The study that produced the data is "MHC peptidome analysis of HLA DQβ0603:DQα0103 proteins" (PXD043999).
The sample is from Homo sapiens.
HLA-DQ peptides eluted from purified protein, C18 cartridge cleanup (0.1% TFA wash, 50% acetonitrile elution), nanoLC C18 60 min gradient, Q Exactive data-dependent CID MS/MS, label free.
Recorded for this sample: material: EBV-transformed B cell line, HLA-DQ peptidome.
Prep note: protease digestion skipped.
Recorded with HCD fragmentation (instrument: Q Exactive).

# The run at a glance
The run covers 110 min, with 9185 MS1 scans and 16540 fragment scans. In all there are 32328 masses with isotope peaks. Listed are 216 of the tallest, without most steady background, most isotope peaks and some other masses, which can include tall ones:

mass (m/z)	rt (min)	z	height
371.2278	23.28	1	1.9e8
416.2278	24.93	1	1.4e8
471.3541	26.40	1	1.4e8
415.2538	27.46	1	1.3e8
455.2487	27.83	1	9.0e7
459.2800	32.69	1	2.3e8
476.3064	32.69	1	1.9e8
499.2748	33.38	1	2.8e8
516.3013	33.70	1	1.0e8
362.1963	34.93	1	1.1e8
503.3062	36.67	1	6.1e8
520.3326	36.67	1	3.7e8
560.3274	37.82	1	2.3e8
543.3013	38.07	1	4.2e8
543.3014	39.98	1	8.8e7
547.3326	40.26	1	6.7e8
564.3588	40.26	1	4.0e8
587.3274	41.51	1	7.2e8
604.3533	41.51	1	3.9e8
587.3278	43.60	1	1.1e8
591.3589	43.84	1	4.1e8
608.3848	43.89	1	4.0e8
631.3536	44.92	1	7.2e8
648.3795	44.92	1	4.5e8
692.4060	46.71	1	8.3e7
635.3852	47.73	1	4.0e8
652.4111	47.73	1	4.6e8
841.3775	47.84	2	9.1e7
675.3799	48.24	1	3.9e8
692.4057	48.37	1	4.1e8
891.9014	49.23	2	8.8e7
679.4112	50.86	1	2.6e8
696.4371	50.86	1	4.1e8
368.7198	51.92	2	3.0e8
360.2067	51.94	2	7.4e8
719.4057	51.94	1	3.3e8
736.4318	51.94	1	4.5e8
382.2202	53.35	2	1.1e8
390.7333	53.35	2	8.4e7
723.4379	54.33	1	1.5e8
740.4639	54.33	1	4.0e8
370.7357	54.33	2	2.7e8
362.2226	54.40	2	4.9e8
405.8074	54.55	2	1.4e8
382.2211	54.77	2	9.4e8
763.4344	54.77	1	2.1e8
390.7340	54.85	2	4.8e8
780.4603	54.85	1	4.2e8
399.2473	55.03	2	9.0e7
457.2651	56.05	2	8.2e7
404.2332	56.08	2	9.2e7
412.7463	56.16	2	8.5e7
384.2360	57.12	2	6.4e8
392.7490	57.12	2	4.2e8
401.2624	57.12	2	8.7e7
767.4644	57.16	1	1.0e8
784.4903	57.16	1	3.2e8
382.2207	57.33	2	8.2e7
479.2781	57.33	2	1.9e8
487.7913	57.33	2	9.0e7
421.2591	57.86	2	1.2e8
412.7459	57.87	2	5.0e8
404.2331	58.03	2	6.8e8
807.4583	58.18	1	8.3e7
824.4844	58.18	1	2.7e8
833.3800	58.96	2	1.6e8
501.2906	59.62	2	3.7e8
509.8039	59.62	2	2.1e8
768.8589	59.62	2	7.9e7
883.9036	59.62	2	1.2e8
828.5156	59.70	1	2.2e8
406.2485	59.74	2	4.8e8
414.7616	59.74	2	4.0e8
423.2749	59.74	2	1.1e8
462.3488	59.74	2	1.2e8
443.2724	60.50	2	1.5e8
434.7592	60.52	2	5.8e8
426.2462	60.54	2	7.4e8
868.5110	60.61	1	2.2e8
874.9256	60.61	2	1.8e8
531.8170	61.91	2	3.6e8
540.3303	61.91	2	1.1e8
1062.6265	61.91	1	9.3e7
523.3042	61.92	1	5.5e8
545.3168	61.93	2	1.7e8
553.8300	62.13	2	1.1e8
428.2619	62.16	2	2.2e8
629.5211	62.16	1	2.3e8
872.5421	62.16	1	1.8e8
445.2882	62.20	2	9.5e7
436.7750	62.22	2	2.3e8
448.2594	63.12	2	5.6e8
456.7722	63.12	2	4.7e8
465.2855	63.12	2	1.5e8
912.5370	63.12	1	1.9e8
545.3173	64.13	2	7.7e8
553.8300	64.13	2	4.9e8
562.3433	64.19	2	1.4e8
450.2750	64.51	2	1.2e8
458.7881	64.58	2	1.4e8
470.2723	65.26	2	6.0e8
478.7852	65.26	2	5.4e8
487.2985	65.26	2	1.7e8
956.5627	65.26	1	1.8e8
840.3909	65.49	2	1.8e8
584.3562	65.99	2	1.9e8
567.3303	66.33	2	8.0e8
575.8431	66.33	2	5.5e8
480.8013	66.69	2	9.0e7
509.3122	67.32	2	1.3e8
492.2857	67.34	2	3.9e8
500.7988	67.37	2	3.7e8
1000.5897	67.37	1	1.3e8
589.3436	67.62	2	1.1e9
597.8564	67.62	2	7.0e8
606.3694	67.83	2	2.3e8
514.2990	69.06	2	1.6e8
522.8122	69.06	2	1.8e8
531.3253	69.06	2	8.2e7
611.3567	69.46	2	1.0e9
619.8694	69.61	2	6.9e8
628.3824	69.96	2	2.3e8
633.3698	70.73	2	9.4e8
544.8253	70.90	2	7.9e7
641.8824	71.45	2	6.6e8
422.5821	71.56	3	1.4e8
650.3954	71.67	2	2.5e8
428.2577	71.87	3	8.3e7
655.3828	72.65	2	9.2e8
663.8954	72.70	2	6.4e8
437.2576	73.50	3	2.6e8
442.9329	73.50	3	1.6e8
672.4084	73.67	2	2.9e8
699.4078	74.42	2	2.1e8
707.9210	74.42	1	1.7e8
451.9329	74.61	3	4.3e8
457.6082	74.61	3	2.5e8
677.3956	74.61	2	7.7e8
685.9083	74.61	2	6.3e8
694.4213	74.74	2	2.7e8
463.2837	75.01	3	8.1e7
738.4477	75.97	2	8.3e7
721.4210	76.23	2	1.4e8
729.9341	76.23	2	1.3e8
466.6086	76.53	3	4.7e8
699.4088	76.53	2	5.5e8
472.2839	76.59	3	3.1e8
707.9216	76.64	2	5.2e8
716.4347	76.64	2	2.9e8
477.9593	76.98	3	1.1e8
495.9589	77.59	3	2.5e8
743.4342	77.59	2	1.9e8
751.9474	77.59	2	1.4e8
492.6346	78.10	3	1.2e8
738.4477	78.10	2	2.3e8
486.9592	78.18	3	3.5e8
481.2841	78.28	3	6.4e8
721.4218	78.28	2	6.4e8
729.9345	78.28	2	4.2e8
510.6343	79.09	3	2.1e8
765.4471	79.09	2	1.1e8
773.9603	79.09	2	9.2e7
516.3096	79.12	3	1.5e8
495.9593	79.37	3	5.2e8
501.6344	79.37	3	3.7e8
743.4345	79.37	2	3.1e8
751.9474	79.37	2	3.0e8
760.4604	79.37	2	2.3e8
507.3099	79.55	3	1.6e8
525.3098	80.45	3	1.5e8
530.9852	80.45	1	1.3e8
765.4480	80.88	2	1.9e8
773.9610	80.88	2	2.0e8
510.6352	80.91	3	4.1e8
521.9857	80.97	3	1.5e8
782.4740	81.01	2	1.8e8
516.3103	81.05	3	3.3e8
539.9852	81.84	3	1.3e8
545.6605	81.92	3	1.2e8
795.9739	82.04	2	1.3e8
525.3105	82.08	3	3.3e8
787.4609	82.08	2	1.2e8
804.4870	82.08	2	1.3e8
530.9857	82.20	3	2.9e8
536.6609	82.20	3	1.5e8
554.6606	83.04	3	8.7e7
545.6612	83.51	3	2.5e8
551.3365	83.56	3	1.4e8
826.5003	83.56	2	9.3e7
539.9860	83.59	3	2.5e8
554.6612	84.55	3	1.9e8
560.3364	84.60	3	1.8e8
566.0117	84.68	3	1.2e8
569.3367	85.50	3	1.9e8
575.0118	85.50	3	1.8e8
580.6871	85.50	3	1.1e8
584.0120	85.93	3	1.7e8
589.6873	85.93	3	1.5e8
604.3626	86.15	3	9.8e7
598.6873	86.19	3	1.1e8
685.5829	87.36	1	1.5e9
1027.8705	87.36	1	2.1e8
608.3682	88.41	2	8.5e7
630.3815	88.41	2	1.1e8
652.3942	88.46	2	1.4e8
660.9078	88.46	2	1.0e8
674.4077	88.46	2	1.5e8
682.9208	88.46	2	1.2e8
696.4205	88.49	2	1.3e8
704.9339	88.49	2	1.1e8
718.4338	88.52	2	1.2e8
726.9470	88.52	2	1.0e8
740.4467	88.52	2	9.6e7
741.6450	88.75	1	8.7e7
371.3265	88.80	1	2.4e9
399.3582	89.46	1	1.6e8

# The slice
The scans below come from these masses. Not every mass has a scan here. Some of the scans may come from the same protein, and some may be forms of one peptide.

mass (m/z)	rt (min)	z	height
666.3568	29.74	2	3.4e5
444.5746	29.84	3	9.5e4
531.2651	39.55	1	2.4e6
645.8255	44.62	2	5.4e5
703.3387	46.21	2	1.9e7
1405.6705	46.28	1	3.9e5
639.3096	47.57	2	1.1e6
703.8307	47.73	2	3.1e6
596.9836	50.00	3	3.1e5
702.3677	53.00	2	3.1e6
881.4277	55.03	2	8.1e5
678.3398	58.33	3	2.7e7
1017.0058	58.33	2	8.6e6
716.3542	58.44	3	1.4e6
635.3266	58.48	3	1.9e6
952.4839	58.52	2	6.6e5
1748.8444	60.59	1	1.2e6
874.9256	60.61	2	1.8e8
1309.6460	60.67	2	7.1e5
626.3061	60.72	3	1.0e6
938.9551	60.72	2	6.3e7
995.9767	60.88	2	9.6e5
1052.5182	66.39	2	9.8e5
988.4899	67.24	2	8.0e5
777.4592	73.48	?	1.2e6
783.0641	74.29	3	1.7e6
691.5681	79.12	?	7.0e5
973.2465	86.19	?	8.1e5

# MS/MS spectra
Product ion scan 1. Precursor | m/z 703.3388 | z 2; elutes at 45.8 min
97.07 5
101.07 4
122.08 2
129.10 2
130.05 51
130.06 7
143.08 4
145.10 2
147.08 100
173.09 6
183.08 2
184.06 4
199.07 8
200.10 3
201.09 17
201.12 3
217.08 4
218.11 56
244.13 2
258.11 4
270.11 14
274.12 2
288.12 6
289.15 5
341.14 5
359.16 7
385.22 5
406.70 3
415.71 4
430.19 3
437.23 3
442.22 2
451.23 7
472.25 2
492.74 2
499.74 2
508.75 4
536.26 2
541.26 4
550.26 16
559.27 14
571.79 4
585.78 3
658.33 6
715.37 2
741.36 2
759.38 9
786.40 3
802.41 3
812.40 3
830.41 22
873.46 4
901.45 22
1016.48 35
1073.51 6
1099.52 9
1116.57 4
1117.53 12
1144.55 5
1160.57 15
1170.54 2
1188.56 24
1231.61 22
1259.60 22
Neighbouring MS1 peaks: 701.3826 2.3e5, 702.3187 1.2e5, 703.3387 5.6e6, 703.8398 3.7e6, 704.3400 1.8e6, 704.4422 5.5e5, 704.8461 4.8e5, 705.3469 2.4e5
Leading candidate: DLRSWTAADTAAQ
Posterior probability: 0.99
From: HLA class I histocompatibility antigen, B alpha chain (HLA-B, P01889) (or a close relative)
Peak annotations:
immonium Q: 101.07
y1-NH3: 130.05
internal AA: 143.08
internal TA-CO: 145.10
y1: 147.08
internal TA: 173.09
internal DT-H2O: 199.07
y2-H2O: 200.10
y2-NH3: 201.09
a2: 201.12
internal DT: 217.08
y2: 218.11
internal TAA: 244.13
internal AAD: 258.11
internal ADT-H2O: 270.11
internal SW: 274.12
internal ADT: 288.12
y3: 289.15
internal TAAD: 359.16
b3: 385.22
b7-H2O^2: 406.70
b7^2: 415.71
b8-H2O^2: 442.22
b8^2: 451.23
b4: 472.25
b9-H2O^2: 499.74
b9^2: 508.75
b10-H2O^2: 550.26
b10^2: 559.27
b11-H2O^2: 585.78
b5: 658.33
b6-H2O: 741.36
b6: 759.38
b7-H2O: 812.40
b7: 830.41
a8: 873.46
b8: 901.45
b9: 1016.48
b10-H2O: 1099.52
b10: 1117.53
a11: 1160.57
b11: 1188.56
a12: 1231.61
b12: 1259.60

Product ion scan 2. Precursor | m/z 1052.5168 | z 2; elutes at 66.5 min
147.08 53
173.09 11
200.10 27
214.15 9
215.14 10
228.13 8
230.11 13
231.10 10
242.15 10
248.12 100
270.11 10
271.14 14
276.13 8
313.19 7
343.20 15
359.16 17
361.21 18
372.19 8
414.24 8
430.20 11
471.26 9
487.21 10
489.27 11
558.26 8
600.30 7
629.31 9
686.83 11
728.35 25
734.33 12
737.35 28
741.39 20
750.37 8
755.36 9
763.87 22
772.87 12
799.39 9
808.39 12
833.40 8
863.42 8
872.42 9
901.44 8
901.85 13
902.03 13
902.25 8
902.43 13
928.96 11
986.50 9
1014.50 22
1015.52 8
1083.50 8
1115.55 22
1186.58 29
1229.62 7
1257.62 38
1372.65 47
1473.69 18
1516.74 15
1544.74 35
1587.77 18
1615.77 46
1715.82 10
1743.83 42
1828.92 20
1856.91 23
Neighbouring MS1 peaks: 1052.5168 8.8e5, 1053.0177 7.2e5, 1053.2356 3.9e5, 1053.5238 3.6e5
Leading candidate: LNEDLRSWTAADTAAQITQ
Posterior probability: 0.99
From: HLA class I histocompatibility antigen, B alpha chain (HLA-B, P01889) (or a close relative)
Peak annotations:
y1: 147.08
internal TA: 173.09
internal AQ: 200.10
internal QI-CO: 214.15
internal IT: 215.14
b2: 228.13
y2-H2O: 230.11
y2-NH3: 231.10
internal QI: 242.15
y2: 248.12
internal AAQ: 271.14
internal AQI: 313.19
y3-H2O: 343.20
internal TAAD: 359.16
y3: 361.21
internal TAAQ: 372.19
internal AQIT: 414.24
y4-H2O: 471.26
y4: 489.27
b12^2: 686.83
b13-H2O^2: 728.35
b13^2: 737.35
b6: 741.39
b14-H2O^2: 763.87
b14^2: 772.87
b15-H2O^2: 799.39
b15^2: 808.39
b16-H2O^2: 863.42
b16^2: 872.42
y9-NH3: 901.44
b17^2: 928.96
b8: 1014.50
b9: 1115.55
b10: 1186.58
b11: 1257.62
b12: 1372.65
b13: 1473.69
a14: 1516.74
b14: 1544.74
a15: 1587.77
b15: 1615.77
b16: 1743.83
a17: 1828.92
b17: 1856.91

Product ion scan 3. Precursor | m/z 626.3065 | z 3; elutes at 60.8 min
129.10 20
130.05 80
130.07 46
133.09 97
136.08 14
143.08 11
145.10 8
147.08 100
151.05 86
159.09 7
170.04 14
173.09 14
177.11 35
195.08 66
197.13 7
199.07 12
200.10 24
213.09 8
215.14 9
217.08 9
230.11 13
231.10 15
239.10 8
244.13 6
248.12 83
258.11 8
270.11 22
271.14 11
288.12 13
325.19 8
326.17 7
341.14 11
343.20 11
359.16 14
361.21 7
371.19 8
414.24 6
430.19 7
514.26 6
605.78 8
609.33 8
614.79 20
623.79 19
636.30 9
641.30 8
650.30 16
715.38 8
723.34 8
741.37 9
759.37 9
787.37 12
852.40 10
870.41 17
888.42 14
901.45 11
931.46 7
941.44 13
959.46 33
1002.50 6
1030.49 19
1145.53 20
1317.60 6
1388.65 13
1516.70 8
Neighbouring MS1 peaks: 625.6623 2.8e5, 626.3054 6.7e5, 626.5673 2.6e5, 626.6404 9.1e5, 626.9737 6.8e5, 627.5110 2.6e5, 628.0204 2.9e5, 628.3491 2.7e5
Against scan 2, the neutral mass is about 227.12 Da lighter. Recurring here: scan 2's y1, y2 and y3. Shifted by that mass: that scan's b6 to 514.26 (b4 here), b8 to 787.37 (b6 here), b9 to 888.42 (b7 here), b10 to 959.46 (b8 here), b11 to 1030.49 (b9 here).
Leading candidate: EDLRSWTAADTAAQITQ
Posterior probability: 0.99
From: HLA class I histocompatibility antigen, B alpha chain (HLA-B, P01889) (or a close relative)
Peak annotations:
y1-NH3: 130.05
internal AA: 143.08
internal TA-CO: 145.10
y1: 147.08
immonium W: 159.09
internal TA: 173.09
internal IT-H2O: 197.13
internal AQ: 200.10
internal IT: 215.14
a2: 217.08
y2-H2O: 230.11
y2-NH3: 231.10
internal TAA: 244.13
y2: 248.12
internal AAD: 258.11
internal ADT-H2O: 270.11
internal AAQ: 271.14
internal ADT: 288.12
y3-H2O: 343.20
internal TAAD: 359.16
y3: 361.21
internal AQIT: 414.24
b4: 514.26
b11-H2O^2: 614.79
b11^2: 623.79
b12-H2O^2: 650.30
b6: 787.37
b7-H2O: 870.41
b7: 888.42
a8: 931.46
b8-H2O: 941.44
b8: 959.46
a9: 1002.50
b9: 1030.49
b10: 1145.53
b12: 1317.60
b13: 1388.65
b14: 1516.70

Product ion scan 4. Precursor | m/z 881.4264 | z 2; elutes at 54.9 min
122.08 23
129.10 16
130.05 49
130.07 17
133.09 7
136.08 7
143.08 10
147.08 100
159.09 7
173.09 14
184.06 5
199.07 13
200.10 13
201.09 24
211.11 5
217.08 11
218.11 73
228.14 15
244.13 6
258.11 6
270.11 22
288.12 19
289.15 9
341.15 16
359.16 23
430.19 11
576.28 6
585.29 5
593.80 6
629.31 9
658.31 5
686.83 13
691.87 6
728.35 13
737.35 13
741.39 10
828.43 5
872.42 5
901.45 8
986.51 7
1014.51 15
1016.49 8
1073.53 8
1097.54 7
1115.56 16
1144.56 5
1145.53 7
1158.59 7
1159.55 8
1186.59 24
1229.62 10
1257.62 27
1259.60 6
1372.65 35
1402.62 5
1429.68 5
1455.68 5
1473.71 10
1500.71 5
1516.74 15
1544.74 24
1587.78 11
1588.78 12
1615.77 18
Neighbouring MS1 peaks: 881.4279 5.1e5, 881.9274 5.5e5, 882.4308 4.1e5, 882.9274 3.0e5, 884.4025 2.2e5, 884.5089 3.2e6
Against scan 2, the neutral mass is about 342.18 Da lighter. Shared peaks include scan 2's b11, b12, b12^2, b13, b13^2, b14, b15 and y1.
Leading candidate: LNEDLRSWTAADTAAQ
Posterior probability: 0.99
From: HLA class I histocompatibility antigen, B alpha chain (HLA-B, P01889) (or a close relative)
Peak annotations:
y1-NH3: 130.05
internal AA: 143.08
y1: 147.08
immonium W: 159.09
internal TA: 173.09
internal DT-H2O: 199.07
y2-H2O: 200.10
y2-NH3: 201.09
b2-NH3: 211.11
internal DT: 217.08
y2: 218.11
b2: 228.14
internal TAA: 244.13
internal AAD: 258.11
internal ADT-H2O: 270.11
internal ADT: 288.12
y3: 289.15
internal TAAD: 359.16
b5: 585.29
b10^2: 593.80
b11^2: 629.31
b12^2: 686.83
b13-H2O^2: 728.35
b13^2: 737.35
b6: 741.39
b7: 828.43
precursor-H2O^2: 872.42
a8: 986.51
b8: 1014.51
b9-H2O: 1097.54
b9: 1115.56
a10: 1158.59
y11-H2O: 1159.55
b10: 1186.59
b11: 1257.62
b12: 1372.65
b13-H2O: 1455.68
b13: 1473.71
a14: 1516.74
b14: 1544.74
a15: 1587.78
a15 13C: 1588.78
b15: 1615.77

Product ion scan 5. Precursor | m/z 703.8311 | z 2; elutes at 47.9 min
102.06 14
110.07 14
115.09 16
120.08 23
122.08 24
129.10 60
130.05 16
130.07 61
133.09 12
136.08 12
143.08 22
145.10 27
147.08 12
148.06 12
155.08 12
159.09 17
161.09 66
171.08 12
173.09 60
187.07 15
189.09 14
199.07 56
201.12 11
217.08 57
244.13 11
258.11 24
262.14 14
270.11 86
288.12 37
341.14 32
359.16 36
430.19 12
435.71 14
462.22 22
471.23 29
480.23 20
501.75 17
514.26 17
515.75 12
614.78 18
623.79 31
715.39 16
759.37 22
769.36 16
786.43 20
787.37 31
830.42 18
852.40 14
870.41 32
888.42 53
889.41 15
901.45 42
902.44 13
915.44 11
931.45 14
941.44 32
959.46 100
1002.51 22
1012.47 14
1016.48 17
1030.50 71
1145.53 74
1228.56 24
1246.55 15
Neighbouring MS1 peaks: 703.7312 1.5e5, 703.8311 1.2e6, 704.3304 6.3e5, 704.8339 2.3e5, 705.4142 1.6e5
Relative to scan 3, this peptide measures about 470.25 Da lighter. Shared peaks include scan 3's b4, b6, b7, b8, b9, b10 and b11^2.
Leading candidate: EDLRSWTAADTAA
Posterior probability: 0.99
From: HLA class I histocompatibility antigen, B alpha chain (HLA-B, P01889) (or a close relative)
Peak annotations:
a1: 102.06
y2-H2O: 143.08
internal TA-CO: 145.10
internal TA-H2O: 155.08
immonium W: 159.09
y2: 161.09
internal TA: 173.09
internal AD: 187.07
a2: 217.08
y3-H2O: 244.13
internal AAD: 258.11
y3: 262.14
internal ADT-H2O: 270.11
internal ADT: 288.12
y4-H2O: 359.16
y5-H2O: 430.19
b7-H2O^2: 435.71
b8-H2O^2: 471.23
b8^2: 480.23
b4: 514.26
b9^2: 515.75
b11-H2O^2: 614.78
b11^2: 623.79
b6-H2O: 769.36
b6: 787.37
b7-H2O: 870.41
b7: 888.42
b8-H2O: 941.44
b8: 959.46
a9: 1002.51
b9: 1030.50
b10: 1145.53
b11-H2O: 1228.56

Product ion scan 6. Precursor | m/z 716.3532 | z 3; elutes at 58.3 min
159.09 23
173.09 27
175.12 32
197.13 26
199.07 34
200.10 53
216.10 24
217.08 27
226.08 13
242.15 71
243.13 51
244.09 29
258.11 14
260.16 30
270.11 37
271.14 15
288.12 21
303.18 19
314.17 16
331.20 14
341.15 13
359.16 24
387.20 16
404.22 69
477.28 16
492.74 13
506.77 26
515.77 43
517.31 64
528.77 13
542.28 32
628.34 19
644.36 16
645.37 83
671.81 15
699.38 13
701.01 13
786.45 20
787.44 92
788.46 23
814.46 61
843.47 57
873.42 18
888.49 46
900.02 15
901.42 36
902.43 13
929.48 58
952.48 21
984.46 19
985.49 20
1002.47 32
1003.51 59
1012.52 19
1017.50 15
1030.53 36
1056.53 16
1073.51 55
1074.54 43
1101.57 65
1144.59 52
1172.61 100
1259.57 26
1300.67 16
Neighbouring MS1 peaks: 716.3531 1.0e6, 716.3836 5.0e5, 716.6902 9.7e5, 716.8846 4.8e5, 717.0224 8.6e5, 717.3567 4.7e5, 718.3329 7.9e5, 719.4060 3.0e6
Leading candidate: NEDLRSWTAADTAAQITQR
Posterior probability: 0.99
From: HLA class I histocompatibility antigen, B alpha chain (HLA-B, P01889) (or a close relative)
Peak annotations:
immonium W: 159.09
internal TA: 173.09
y1: 175.12
internal DT-H2O: 199.07
internal AQ: 200.10
a2: 216.10
internal DT: 217.08
b2-H2O: 226.08
internal QI: 242.15
b2: 244.09
internal AAD: 258.11
internal ADT-H2O: 270.11
internal AAQ: 271.14
internal ADT: 288.12
y2: 303.18
internal TAAD: 359.16
y3-NH3: 387.20
y3: 404.22
y4: 517.31
y10-H2O^2: 528.77
y5-NH3: 628.34
y5: 645.37
b12-H2O^2: 671.81
y6-NH3: 699.38
y7: 787.44
a7: 873.42
y8: 888.49
b7: 901.42
y17^2: 952.48
b8-H2O: 984.46
b8: 1002.47
y9: 1003.51
b9: 1073.51
b11: 1259.57

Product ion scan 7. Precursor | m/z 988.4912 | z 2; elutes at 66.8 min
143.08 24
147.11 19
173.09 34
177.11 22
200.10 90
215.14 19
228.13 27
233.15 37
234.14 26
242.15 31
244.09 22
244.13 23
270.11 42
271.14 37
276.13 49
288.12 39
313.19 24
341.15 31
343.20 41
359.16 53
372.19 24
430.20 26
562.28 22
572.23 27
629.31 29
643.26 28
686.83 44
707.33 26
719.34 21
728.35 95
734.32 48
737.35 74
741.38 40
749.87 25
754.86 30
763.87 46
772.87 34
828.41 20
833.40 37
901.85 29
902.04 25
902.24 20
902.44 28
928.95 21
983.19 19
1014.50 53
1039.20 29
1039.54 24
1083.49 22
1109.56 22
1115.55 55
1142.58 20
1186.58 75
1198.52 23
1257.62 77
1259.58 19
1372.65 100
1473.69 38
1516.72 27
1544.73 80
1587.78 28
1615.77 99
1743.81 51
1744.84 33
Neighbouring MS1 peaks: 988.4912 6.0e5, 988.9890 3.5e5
Relative to scan 2, this peptide measures about 128.05 Da lighter. The peaks in common include that scan's b12^2, b13, b13^2, b14, b14^2, b15, b16 and b17^2.
Leading candidate: LNEDLRSWTAADTAAQIT
Posterior probability: 0.99
From: HLA class I histocompatibility antigen, B alpha chain (HLA-B, P01889) (or a close relative)
Peak annotations:
internal AA: 143.08
internal TA: 173.09
internal AQ: 200.10
y2-H2O: 215.14
b2: 228.13
y2: 233.15
internal QI: 242.15
internal NE: 244.09
internal TAA: 244.13
internal ADT-H2O: 270.11
internal AAQ: 271.14
internal ADT: 288.12
internal AQI: 313.19
y3-H2O: 343.20
internal TAAD: 359.16
internal TAAQ: 372.19
b11^2: 629.31
b12^2: 686.83
b13-H2O^2: 728.35
b13^2: 737.35
b6: 741.38
b14-H2O^2: 763.87
b14^2: 772.87
b7: 828.41
b17^2: 928.95
b8: 1014.50
b9: 1115.55
b10: 1186.58
b11: 1257.62
b12: 1372.65
b13: 1473.69
b14: 1544.73
a15: 1587.78
b15: 1615.77
b16: 1743.81

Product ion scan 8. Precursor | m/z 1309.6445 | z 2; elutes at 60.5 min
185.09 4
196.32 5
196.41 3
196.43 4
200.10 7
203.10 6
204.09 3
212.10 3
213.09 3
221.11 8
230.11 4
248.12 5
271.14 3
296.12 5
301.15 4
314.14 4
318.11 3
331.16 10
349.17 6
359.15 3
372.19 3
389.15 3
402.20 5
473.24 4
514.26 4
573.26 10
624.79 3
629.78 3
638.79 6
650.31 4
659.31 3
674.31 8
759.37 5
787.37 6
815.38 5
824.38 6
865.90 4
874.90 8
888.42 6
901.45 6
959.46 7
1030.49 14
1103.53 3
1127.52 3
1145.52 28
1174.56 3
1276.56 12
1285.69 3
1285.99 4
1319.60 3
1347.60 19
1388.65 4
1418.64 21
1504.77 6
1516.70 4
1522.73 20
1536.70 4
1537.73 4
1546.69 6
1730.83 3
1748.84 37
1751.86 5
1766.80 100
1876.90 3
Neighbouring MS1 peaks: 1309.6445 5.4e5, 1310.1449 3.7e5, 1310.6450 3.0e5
Against scan 3, the neutral mass is about 741.38 Da heavier. The peaks in common include scan 3's b4, b6, b7, b8, b9, b10, b13 and b14.
Leading candidate: EDLRSWTAADTAAQITQRKWEAA
Posterior probability: 0.90
From: HLA class I histocompatibility antigen, B alpha chain (HLA-B, P01889)
Peak annotations:
b4: 514.26
b12-H2O^2: 650.31
b12^2: 659.31
b6: 787.37
b7: 888.42
b8: 959.46
b9: 1030.49
b10-H2O: 1127.52
b10: 1145.52
b13: 1388.65
b14: 1516.70
b16: 1730.83

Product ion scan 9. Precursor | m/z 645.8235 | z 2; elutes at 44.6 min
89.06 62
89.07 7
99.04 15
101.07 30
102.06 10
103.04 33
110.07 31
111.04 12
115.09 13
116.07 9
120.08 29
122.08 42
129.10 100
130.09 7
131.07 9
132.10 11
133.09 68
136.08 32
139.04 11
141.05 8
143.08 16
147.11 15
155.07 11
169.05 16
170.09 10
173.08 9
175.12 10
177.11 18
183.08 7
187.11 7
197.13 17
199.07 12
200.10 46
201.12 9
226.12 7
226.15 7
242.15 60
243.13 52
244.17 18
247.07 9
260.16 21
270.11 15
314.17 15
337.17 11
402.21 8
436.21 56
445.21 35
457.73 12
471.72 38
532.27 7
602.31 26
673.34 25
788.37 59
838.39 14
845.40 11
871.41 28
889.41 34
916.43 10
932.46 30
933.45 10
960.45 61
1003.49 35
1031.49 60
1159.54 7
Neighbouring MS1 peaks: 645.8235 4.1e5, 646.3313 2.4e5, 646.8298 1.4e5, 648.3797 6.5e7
Leading candidate: RSWTAADTAAQI
Posterior probability: 0.90
From: HLA class I histocompatibility antigen, B alpha chain (HLA-B, P01889) (or a close relative)
Peak annotations:
immonium Q: 101.07
y1: 132.10
y2-H2O: 242.15
y2-NH3: 243.13
y2: 260.16
y3-NH3: 314.17
b6^2: 337.17
b8-H2O^2: 436.21
b8^2: 445.21
b9-H2O^2: 471.72
b5: 602.31
b6: 673.34
b7: 788.37
b8-H2O: 871.41
b8: 889.41
b9: 960.45
a10: 1003.49
b10: 1031.49
b11: 1159.54

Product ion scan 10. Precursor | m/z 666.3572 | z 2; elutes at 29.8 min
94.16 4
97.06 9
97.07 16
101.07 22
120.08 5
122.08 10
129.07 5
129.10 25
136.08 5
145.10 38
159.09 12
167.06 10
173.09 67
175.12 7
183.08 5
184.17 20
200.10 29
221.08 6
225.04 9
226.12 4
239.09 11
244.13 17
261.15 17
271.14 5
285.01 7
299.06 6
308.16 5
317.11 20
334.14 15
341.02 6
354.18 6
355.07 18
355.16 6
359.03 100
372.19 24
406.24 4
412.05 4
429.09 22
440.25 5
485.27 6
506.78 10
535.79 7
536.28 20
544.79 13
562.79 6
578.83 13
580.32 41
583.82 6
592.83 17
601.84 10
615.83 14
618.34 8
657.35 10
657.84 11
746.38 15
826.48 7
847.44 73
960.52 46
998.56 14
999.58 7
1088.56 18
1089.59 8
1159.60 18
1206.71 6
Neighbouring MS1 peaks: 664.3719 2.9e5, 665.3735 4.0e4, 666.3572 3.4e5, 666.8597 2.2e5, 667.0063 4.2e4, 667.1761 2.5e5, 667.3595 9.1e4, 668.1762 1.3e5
Leading candidate: TAAQITQRKWE
Posterior probability: 0.99
From: HLA class I histocompatibility antigen, B alpha chain (HLA-B, P01889)
Peak annotations:
immonium Q: 101.07
a2: 145.10
immonium W: 159.09
b2: 173.09
internal AQ: 200.10
b3-H2O: 226.12
b3: 244.13
internal AAQ: 271.14
y2: 334.14
b4-H2O: 354.18
b4-NH3: 355.16
b4: 372.19
b5: 485.27
y8-H2O^2: 535.79
y8-NH3^2: 536.28
y8^2: 544.79
y9^2: 580.32
b10-H2O^2: 583.82
b10^2: 592.83
y10^2: 615.83
y4: 618.34
precursor-H2O^2: 657.35
precursor-NH3^2: 657.84
y5: 746.38
y6: 847.44
y7: 960.52
b9: 998.56
y9: 1159.60

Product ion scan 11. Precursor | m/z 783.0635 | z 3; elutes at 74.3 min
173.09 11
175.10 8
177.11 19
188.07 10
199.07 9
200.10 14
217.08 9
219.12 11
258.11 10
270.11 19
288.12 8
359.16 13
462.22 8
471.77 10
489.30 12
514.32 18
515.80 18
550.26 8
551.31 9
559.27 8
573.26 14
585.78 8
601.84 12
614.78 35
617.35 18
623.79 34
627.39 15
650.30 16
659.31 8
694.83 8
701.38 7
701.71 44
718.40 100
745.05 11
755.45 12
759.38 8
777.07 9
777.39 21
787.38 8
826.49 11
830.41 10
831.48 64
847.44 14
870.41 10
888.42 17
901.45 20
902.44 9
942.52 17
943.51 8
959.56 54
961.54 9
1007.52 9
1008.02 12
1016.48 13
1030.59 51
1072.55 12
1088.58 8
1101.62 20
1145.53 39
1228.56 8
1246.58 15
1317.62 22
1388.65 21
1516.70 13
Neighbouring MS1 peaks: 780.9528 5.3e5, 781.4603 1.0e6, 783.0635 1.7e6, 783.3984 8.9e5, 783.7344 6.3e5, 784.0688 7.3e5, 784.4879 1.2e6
Compared with scan 8, this peptide measures about 271.11 Da lighter. Recurring here: scan 8's b6, b7, b10, b12^2, b13 and b14.
Leading candidate: EDLRSWTAADTAAQITQRKW
Posterior probability: 0.99
From: HLA class I histocompatibility antigen, B alpha chain (HLA-B, P01889)
Peak annotations:
internal TA: 173.09
internal AQ: 200.10
a2: 217.08
internal AAD: 258.11
internal ADT-H2O: 270.11
internal ADT: 288.12
internal TAAD: 359.16
y7-NH3^2: 471.77
y3: 489.30
y8^2: 515.80
y9^2: 551.31
b10^2: 573.26
y10^2: 601.84
b11-H2O^2: 614.78
y4: 617.35
b11^2: 623.79
b12-H2O^2: 650.30
b12^2: 659.31
b13^2: 694.83
y5-NH3: 701.38
y18^3: 701.71
y5: 718.40
a6: 759.38
precursor-H2O^3: 777.07
precursor-NH3^3: 777.39
b6: 787.38
y6: 831.48
b7-H2O: 870.41
b7: 888.42
y7-NH3: 942.52
y7: 959.56
y8: 1030.59
y9: 1101.62
b10: 1145.53
b11-H2O: 1228.56
b11: 1246.58
b12: 1317.62
b13: 1388.65
b14: 1516.70

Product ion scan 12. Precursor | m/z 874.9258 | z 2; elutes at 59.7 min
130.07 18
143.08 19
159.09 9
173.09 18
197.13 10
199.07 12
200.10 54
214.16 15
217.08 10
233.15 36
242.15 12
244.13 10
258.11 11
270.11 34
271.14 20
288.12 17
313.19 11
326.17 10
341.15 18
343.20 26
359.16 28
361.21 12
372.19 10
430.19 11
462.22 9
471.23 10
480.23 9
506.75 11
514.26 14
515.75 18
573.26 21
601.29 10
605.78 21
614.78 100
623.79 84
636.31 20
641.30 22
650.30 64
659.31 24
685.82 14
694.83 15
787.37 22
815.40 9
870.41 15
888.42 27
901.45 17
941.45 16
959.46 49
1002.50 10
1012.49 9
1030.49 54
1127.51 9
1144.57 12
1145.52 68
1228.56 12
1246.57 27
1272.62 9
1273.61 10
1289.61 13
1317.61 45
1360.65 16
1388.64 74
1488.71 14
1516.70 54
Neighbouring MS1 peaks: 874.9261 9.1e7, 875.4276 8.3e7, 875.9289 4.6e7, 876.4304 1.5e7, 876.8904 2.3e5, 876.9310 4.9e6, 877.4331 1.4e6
Against scan 3, this peptide measures about 128.06 Da lighter. The peaks in common include scan 3's b7, b8, b9, b10, b11^2, b12, b13 and b14. Shifted by that mass: scan 3's y3 to 233.15 (y2 here).
Leading candidate: EDLRSWTAADTAAQIT
Posterior probability: 0.99
From: HLA class I histocompatibility antigen, B alpha chain (HLA-B, P01889) (or a close relative)
Peak annotations:
internal AA: 143.08
immonium W: 159.09
internal TA: 173.09
internal AQ: 200.10
internal QI-CO: 214.16
a2: 217.08
y2: 233.15
internal QI: 242.15
internal TAA: 244.13
internal AAD: 258.11
internal ADT-H2O: 270.11
internal AAQ: 271.14
internal ADT: 288.12
internal AQI: 313.19
y3-H2O: 343.20
internal TAAD: 359.16
y3: 361.21
internal TAAQ: 372.19
b8-H2O^2: 471.23
b8^2: 480.23
b9-H2O^2: 506.75
b4: 514.26
b9^2: 515.75
b10^2: 573.26
b11-H2O^2: 614.78
b11^2: 623.79
b12-H2O^2: 650.30
b12^2: 659.31
b13-H2O^2: 685.82
b13^2: 694.83
b6: 787.37
b15^2: 815.40
b7-H2O: 870.41
b7: 888.42
b8-H2O: 941.45
b8: 959.46
a9: 1002.50
b9-H2O: 1012.49
b9: 1030.49
b10-H2O: 1127.51
b10: 1145.52
b11-H2O: 1228.56
b11: 1246.57
a12: 1289.61
b12: 1317.61
a13: 1360.65
b13: 1388.64
a14: 1488.71
b14: 1516.70

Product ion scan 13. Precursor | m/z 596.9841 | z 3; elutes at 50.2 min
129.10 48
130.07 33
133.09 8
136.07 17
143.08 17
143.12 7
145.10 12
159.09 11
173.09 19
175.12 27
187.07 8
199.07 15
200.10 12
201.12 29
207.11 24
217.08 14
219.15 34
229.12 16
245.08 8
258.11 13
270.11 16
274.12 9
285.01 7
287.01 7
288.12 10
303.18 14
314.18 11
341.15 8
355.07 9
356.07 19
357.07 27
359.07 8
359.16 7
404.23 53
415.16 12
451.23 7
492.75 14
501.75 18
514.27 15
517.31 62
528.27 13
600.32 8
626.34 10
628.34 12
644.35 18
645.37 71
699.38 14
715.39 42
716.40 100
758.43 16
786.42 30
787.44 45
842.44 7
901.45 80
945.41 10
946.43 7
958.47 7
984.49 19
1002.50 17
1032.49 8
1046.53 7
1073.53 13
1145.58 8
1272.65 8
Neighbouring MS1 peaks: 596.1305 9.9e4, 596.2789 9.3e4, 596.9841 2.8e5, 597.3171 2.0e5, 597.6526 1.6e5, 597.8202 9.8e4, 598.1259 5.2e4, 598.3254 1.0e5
Relative to scan 6, this peptide measures about 358.11 Da lighter. Recurring here: scan 6's y1, y2, y3, y4, y5 and y7. Moved by the same mass: that scan's b8 to 644.35 (b5 here), b9 to 715.39 (b6 here), b11 to 901.45 (b8 here).
Leading candidate: LRSWTAADTAAQITQR
Posterior probability: 0.99
From: HLA class I histocompatibility antigen, B alpha chain (HLA-B, P01889) (or a close relative)
Peak annotations:
internal AA: 143.08
internal TA-CO: 145.10
immonium W: 159.09
internal TA: 173.09
y1: 175.12
internal AD: 187.07
internal DT-H2O: 199.07
internal AQ: 200.10
internal DT: 217.08
internal AAD: 258.11
internal ADT-H2O: 270.11
internal SW: 274.12
internal ADT: 288.12
y2: 303.18
y5-H2O^2: 314.18
internal TAAD: 359.16
y3: 404.23
b8^2: 451.23
b9-H2O^2: 492.75
b9^2: 501.75
y4: 517.31
b10-H2O^2: 528.27
b5-H2O: 626.34
y5-NH3: 628.34
b5: 644.35
y5: 645.37
y6-NH3: 699.38
b6: 715.39
y6: 716.40
a7: 758.43
b7: 786.42
y7: 787.44
b8: 901.45
b9-H2O: 984.49
b9: 1002.50
b10: 1073.53
y11: 1145.58

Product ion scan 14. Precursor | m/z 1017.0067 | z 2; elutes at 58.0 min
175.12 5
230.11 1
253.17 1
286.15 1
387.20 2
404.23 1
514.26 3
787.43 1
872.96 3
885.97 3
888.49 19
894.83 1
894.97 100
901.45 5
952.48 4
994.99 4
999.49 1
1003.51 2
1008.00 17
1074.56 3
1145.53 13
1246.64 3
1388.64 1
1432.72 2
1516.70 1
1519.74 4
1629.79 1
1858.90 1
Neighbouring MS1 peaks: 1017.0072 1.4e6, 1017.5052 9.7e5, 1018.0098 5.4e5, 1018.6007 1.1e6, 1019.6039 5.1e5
Compared with scan 6, the neutral mass is about 114.04 Da lighter. The peaks in common include scan 6's y1, y3, y7, y8, y9 and y17^2. Shifted by that mass: that scan's b11 to 1145.53 (b10 here).
Leading candidate: EDLRSWTAADTAAQITQR
Posterior probability: 0.99
From: HLA class I histocompatibility antigen, B alpha chain (HLA-B, P01889) (or a close relative)
Peak annotations:
y1: 175.12
internal TQ: 230.11
y2-NH3: 286.15
y3-NH3: 387.20
y3: 404.23
b4: 514.26
y7: 787.43
y16-H2O^2: 885.97
y8: 888.49
y16^2: 894.97
y17^2: 952.48
y9: 1003.51
precursor-H2O^2: 1008.00
y10: 1074.56
b10: 1145.53
y12: 1246.64
b13: 1388.64
y13: 1432.72
b14: 1516.70
y14: 1519.74
b15: 1629.79
b17: 1858.90

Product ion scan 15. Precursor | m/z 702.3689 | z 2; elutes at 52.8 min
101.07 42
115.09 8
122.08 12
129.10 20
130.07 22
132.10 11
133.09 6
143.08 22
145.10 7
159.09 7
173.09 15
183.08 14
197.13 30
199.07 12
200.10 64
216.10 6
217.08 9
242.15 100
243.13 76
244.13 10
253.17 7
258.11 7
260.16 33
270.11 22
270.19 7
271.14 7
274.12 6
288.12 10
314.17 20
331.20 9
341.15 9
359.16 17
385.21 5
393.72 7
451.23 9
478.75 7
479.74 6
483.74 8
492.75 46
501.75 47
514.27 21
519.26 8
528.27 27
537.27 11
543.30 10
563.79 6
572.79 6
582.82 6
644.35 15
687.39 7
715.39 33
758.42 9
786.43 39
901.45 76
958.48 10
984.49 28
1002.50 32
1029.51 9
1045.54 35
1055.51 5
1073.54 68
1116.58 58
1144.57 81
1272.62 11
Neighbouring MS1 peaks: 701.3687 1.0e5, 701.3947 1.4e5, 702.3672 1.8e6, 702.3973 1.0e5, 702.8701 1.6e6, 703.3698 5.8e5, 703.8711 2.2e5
Relative to scan 9, this peptide measures about 113.09 Da heavier. Recurring here: that scan's y1 and y2. Moved by the same mass, divided by the ion's charge: that scan's b5 to 715.39 (b6 here), b6 to 786.43 (b7 here), b6^2 to 393.72 (b7^2 here), b7 to 901.45 (b8 here), b8 to 1002.50 (b9 here).
Leading candidate: LRSWTAADTAAQI
Posterior probability: 0.99
From: HLA class I histocompatibility antigen, B alpha chain (HLA-B, P01889) (or a close relative)
Peak annotations:
immonium Q: 101.07
internal AA-CO: 115.09
y1: 132.10
internal AA: 143.08
internal TA-CO: 145.10
immonium W: 159.09
internal TA: 173.09
internal DT-H2O: 199.07
internal AQ: 200.10
internal DT: 217.08
y2-H2O: 242.15
y2-NH3: 243.13
b2-NH3: 253.17
internal AAD: 258.11
y2: 260.16
internal ADT-H2O: 270.11
b2: 270.19
internal AAQ: 271.14
internal SW: 274.12
internal ADT: 288.12
y3-NH3: 314.17
y3: 331.20
internal TAAD: 359.16
y4-NH3: 385.21
b7^2: 393.72
b8^2: 451.23
b9-H2O^2: 492.75
b9^2: 501.75
b10-H2O^2: 528.27
b10^2: 537.27
b4: 543.30
b11-H2O^2: 563.79
b11^2: 572.79
b5: 644.35
a6: 687.39
b6: 715.39
b7: 786.43
b8: 901.45
b9-H2O: 984.49
b9: 1002.50
a10: 1045.54
b10: 1073.54
a11: 1116.58
b11: 1144.57
b12: 1272.62

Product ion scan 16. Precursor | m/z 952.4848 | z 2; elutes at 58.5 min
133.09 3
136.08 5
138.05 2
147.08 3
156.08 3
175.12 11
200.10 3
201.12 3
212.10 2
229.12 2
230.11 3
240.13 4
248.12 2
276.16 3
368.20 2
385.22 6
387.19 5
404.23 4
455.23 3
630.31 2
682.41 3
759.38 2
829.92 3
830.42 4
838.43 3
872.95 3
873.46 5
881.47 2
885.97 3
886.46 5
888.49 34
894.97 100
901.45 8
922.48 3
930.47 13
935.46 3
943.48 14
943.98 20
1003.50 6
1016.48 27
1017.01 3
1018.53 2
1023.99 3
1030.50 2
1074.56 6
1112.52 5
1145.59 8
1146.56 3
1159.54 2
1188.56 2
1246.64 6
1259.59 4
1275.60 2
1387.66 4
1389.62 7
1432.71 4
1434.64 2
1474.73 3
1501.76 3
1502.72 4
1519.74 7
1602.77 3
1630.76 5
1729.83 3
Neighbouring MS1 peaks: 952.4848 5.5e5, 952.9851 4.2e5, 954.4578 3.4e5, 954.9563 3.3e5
Relative to scan 13, this peptide measures about 115.02 Da heavier. Shared peaks include scan 13's y1, y3 and y11. Moved by the same mass: that scan's b5 to 759.38 (b6 here), b6 to 830.42 (b7 here), b7 to 901.45 (b8 here), b8 to 1016.48 (b9 here), b10 to 1188.56 (b11 here).
Leading candidate: DLRSWTAADTAAQITQR
Posterior probability: 0.99
From: HLA class I histocompatibility antigen, B alpha chain (HLA-B, P01889) (or a close relative)
Peak annotations:
y1: 175.12
internal AQ: 200.10
a2: 201.12
internal TQ-H2O: 212.10
b2: 229.12
internal TQ: 230.11
b3-NH3: 368.20
b3: 385.22
y3-NH3: 387.19
y3: 404.23
b4-NH3: 455.23
b12^2: 630.31
b6: 759.38
y15-NH3^2: 829.92
b7: 830.42
y15^2: 838.43
a8: 873.46
y16-H2O^2: 885.97
y16-NH3^2: 886.46
y8: 888.49
y16^2: 894.97
b8: 901.45
precursor-H2O^2: 943.48
precursor-NH3^2: 943.98
y9: 1003.50
b9: 1016.48
y10: 1074.56
y11: 1145.59
b11: 1188.56
y12: 1246.64
b12: 1259.59
b13: 1387.66
y13: 1432.71
y14-H2O: 1501.76
y14-NH3: 1502.72
y14: 1519.74
b16: 1729.83

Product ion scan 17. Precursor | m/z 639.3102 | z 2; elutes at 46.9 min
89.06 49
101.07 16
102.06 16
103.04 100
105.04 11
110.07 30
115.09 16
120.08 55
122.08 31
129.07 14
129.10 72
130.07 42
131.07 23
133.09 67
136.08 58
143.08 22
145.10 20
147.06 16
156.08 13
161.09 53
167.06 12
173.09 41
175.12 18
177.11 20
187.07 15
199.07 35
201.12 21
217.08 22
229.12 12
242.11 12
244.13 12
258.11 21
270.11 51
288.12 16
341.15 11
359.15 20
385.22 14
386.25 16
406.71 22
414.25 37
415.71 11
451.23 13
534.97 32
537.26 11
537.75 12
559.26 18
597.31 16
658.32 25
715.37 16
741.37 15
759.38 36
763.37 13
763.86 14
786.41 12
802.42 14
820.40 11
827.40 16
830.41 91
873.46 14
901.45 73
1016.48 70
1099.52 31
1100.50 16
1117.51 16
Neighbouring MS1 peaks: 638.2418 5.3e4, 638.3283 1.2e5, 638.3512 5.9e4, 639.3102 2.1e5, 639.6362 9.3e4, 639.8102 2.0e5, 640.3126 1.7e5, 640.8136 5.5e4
Compared with scan 1, the neutral mass is about 128.06 Da lighter. Shared peaks include that scan's b5, b6, b7, b7^2, b8, b8^2, b9 and b10^2. Shifted by that mass: scan 1's y3 to 161.09 (y2 here).
Leading candidate: DLRSWTAADTAA
Posterior probability: 0.99
From: HLA class I histocompatibility antigen, B alpha chain (HLA-B, P01889) (or a close relative)
Peak annotations:
y2-H2O: 143.08
y2: 161.09
a2: 201.12
b2: 229.12
y3-H2O: 244.13
internal AAD: 258.11
internal ADT-H2O: 270.11
internal ADT: 288.12
y4-H2O: 359.15
b3: 385.22
b7-H2O^2: 406.71
b7^2: 415.71
b8^2: 451.23
b10^2: 559.26
b5: 658.32
b6-H2O: 741.37
b6: 759.38
a7: 802.42
b7: 830.41
a8: 873.46
b8: 901.45
b9: 1016.48
b10-H2O: 1099.52
b10-NH3: 1100.50

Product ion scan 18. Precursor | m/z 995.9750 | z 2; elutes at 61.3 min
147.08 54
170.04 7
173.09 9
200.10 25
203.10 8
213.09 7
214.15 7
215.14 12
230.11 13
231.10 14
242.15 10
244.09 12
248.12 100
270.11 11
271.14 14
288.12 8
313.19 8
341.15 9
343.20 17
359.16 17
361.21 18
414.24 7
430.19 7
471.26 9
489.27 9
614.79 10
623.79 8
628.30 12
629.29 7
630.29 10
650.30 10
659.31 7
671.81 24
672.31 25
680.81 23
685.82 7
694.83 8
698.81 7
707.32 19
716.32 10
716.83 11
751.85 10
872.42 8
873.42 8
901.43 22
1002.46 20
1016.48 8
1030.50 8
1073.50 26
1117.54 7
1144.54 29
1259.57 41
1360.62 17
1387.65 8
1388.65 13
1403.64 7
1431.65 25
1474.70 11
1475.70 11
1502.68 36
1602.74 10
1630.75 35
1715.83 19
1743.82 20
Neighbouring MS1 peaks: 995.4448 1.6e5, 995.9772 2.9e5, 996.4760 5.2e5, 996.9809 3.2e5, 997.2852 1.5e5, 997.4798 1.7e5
Against scan 2, the neutral mass is about 113.08 Da lighter. Recurring here: that scan's y1, y2, y3 and y4. Shifted by that mass: scan 2's b6 to 628.30 (b5 here), b8 to 901.43 (b7 here), b9 to 1002.46 (b8 here), b10 to 1073.50 (b9 here), b11 to 1144.54 (b10 here).
Leading candidate: NEDLRSWTAADTAAQITQ
Posterior probability: 0.99
From: HLA class I histocompatibility antigen, B alpha chain (HLA-B, P01889) (or a close relative)
Peak annotations:
y1: 147.08
internal TA: 173.09
internal AQ: 200.10
internal QI-CO: 214.15
internal IT: 215.14
y2-H2O: 230.11
y2-NH3: 231.10
internal QI: 242.15
b2: 244.09
y2: 248.12
internal ADT-H2O: 270.11
internal AAQ: 271.14
internal ADT: 288.12
internal AQI: 313.19
y3-H2O: 343.20
internal TAAD: 359.16
y3: 361.21
internal AQIT: 414.24
y4-H2O: 471.26
y4: 489.27
b5: 628.30
b11^2: 630.29
b12-H2O^2: 671.81
b12-NH3^2: 672.31
b12^2: 680.81
b13-H2O^2: 707.32
b13^2: 716.32
b13^2 13C: 716.83
b14^2: 751.85
b16^2: 872.42
a7: 873.42
b7: 901.43
b8: 1002.46
b9: 1073.50
b10: 1144.54
b11: 1259.57
b12: 1360.62
b13: 1431.65
a14: 1474.70
a14 13C: 1475.70
b14: 1502.68
b15: 1630.75
a16: 1715.83
b16: 1743.82

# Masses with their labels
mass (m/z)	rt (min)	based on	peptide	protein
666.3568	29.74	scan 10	TAAQITQRKWE	HLA-B
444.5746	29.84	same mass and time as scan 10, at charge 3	TAAQITQRKWE	HLA-B
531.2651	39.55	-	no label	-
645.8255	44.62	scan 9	RSWTAADTAAQI	HLA-B (or a close relative)
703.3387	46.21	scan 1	DLRSWTAADTAAQ	HLA-B (or a close relative)
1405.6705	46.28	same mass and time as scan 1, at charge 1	DLRSWTAADTAAQ	HLA-B (or a close relative)
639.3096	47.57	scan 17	DLRSWTAADTAA	HLA-B (or a close relative)
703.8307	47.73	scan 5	EDLRSWTAADTAA	HLA-B (or a close relative)
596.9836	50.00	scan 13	LRSWTAADTAAQITQR	HLA-B (or a close relative)
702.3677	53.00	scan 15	LRSWTAADTAAQI	HLA-B (or a close relative)
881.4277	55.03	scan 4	LNEDLRSWTAADTAAQ	HLA-B (or a close relative)
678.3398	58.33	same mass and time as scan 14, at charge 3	EDLRSWTAADTAAQITQR	HLA-B (or a close relative)
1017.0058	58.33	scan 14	EDLRSWTAADTAAQITQR	HLA-B (or a close relative)
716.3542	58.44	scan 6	NEDLRSWTAADTAAQITQR	HLA-B (or a close relative)
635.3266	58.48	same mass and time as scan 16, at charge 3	DLRSWTAADTAAQITQR	HLA-B (or a close relative)
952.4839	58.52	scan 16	DLRSWTAADTAAQITQR	HLA-B (or a close relative)
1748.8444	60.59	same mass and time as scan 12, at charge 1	EDLRSWTAADTAAQIT	HLA-B (or a close relative)
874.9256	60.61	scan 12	EDLRSWTAADTAAQIT	HLA-B (or a close relative)
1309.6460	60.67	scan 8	EDLRSWTAADTAAQITQRKWEAA	HLA-B
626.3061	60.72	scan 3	EDLRSWTAADTAAQITQ	HLA-B (or a close relative)
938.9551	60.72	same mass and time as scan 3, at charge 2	EDLRSWTAADTAAQITQ	HLA-B (or a close relative)
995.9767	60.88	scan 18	NEDLRSWTAADTAAQITQ	HLA-B (or a close relative)
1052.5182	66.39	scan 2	LNEDLRSWTAADTAAQITQ	HLA-B (or a close relative)
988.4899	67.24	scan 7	LNEDLRSWTAADTAAQIT	HLA-B (or a close relative)
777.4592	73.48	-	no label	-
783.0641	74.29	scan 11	EDLRSWTAADTAAQITQRKW	HLA-B
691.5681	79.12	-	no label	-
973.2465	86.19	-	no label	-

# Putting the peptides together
- Scans 1, 2, 3, 4, 5, 6, 7, 8, 9, 10, 11, 12, 13, 14, 15, 16, 17 and 18: 18 peptides of HLA class I histocompatibility antigen, B alpha chain (HLA-B, P01889). These scans cover residues 150-174 of its 362 residues. 15 of the peptides could also come from a close relative.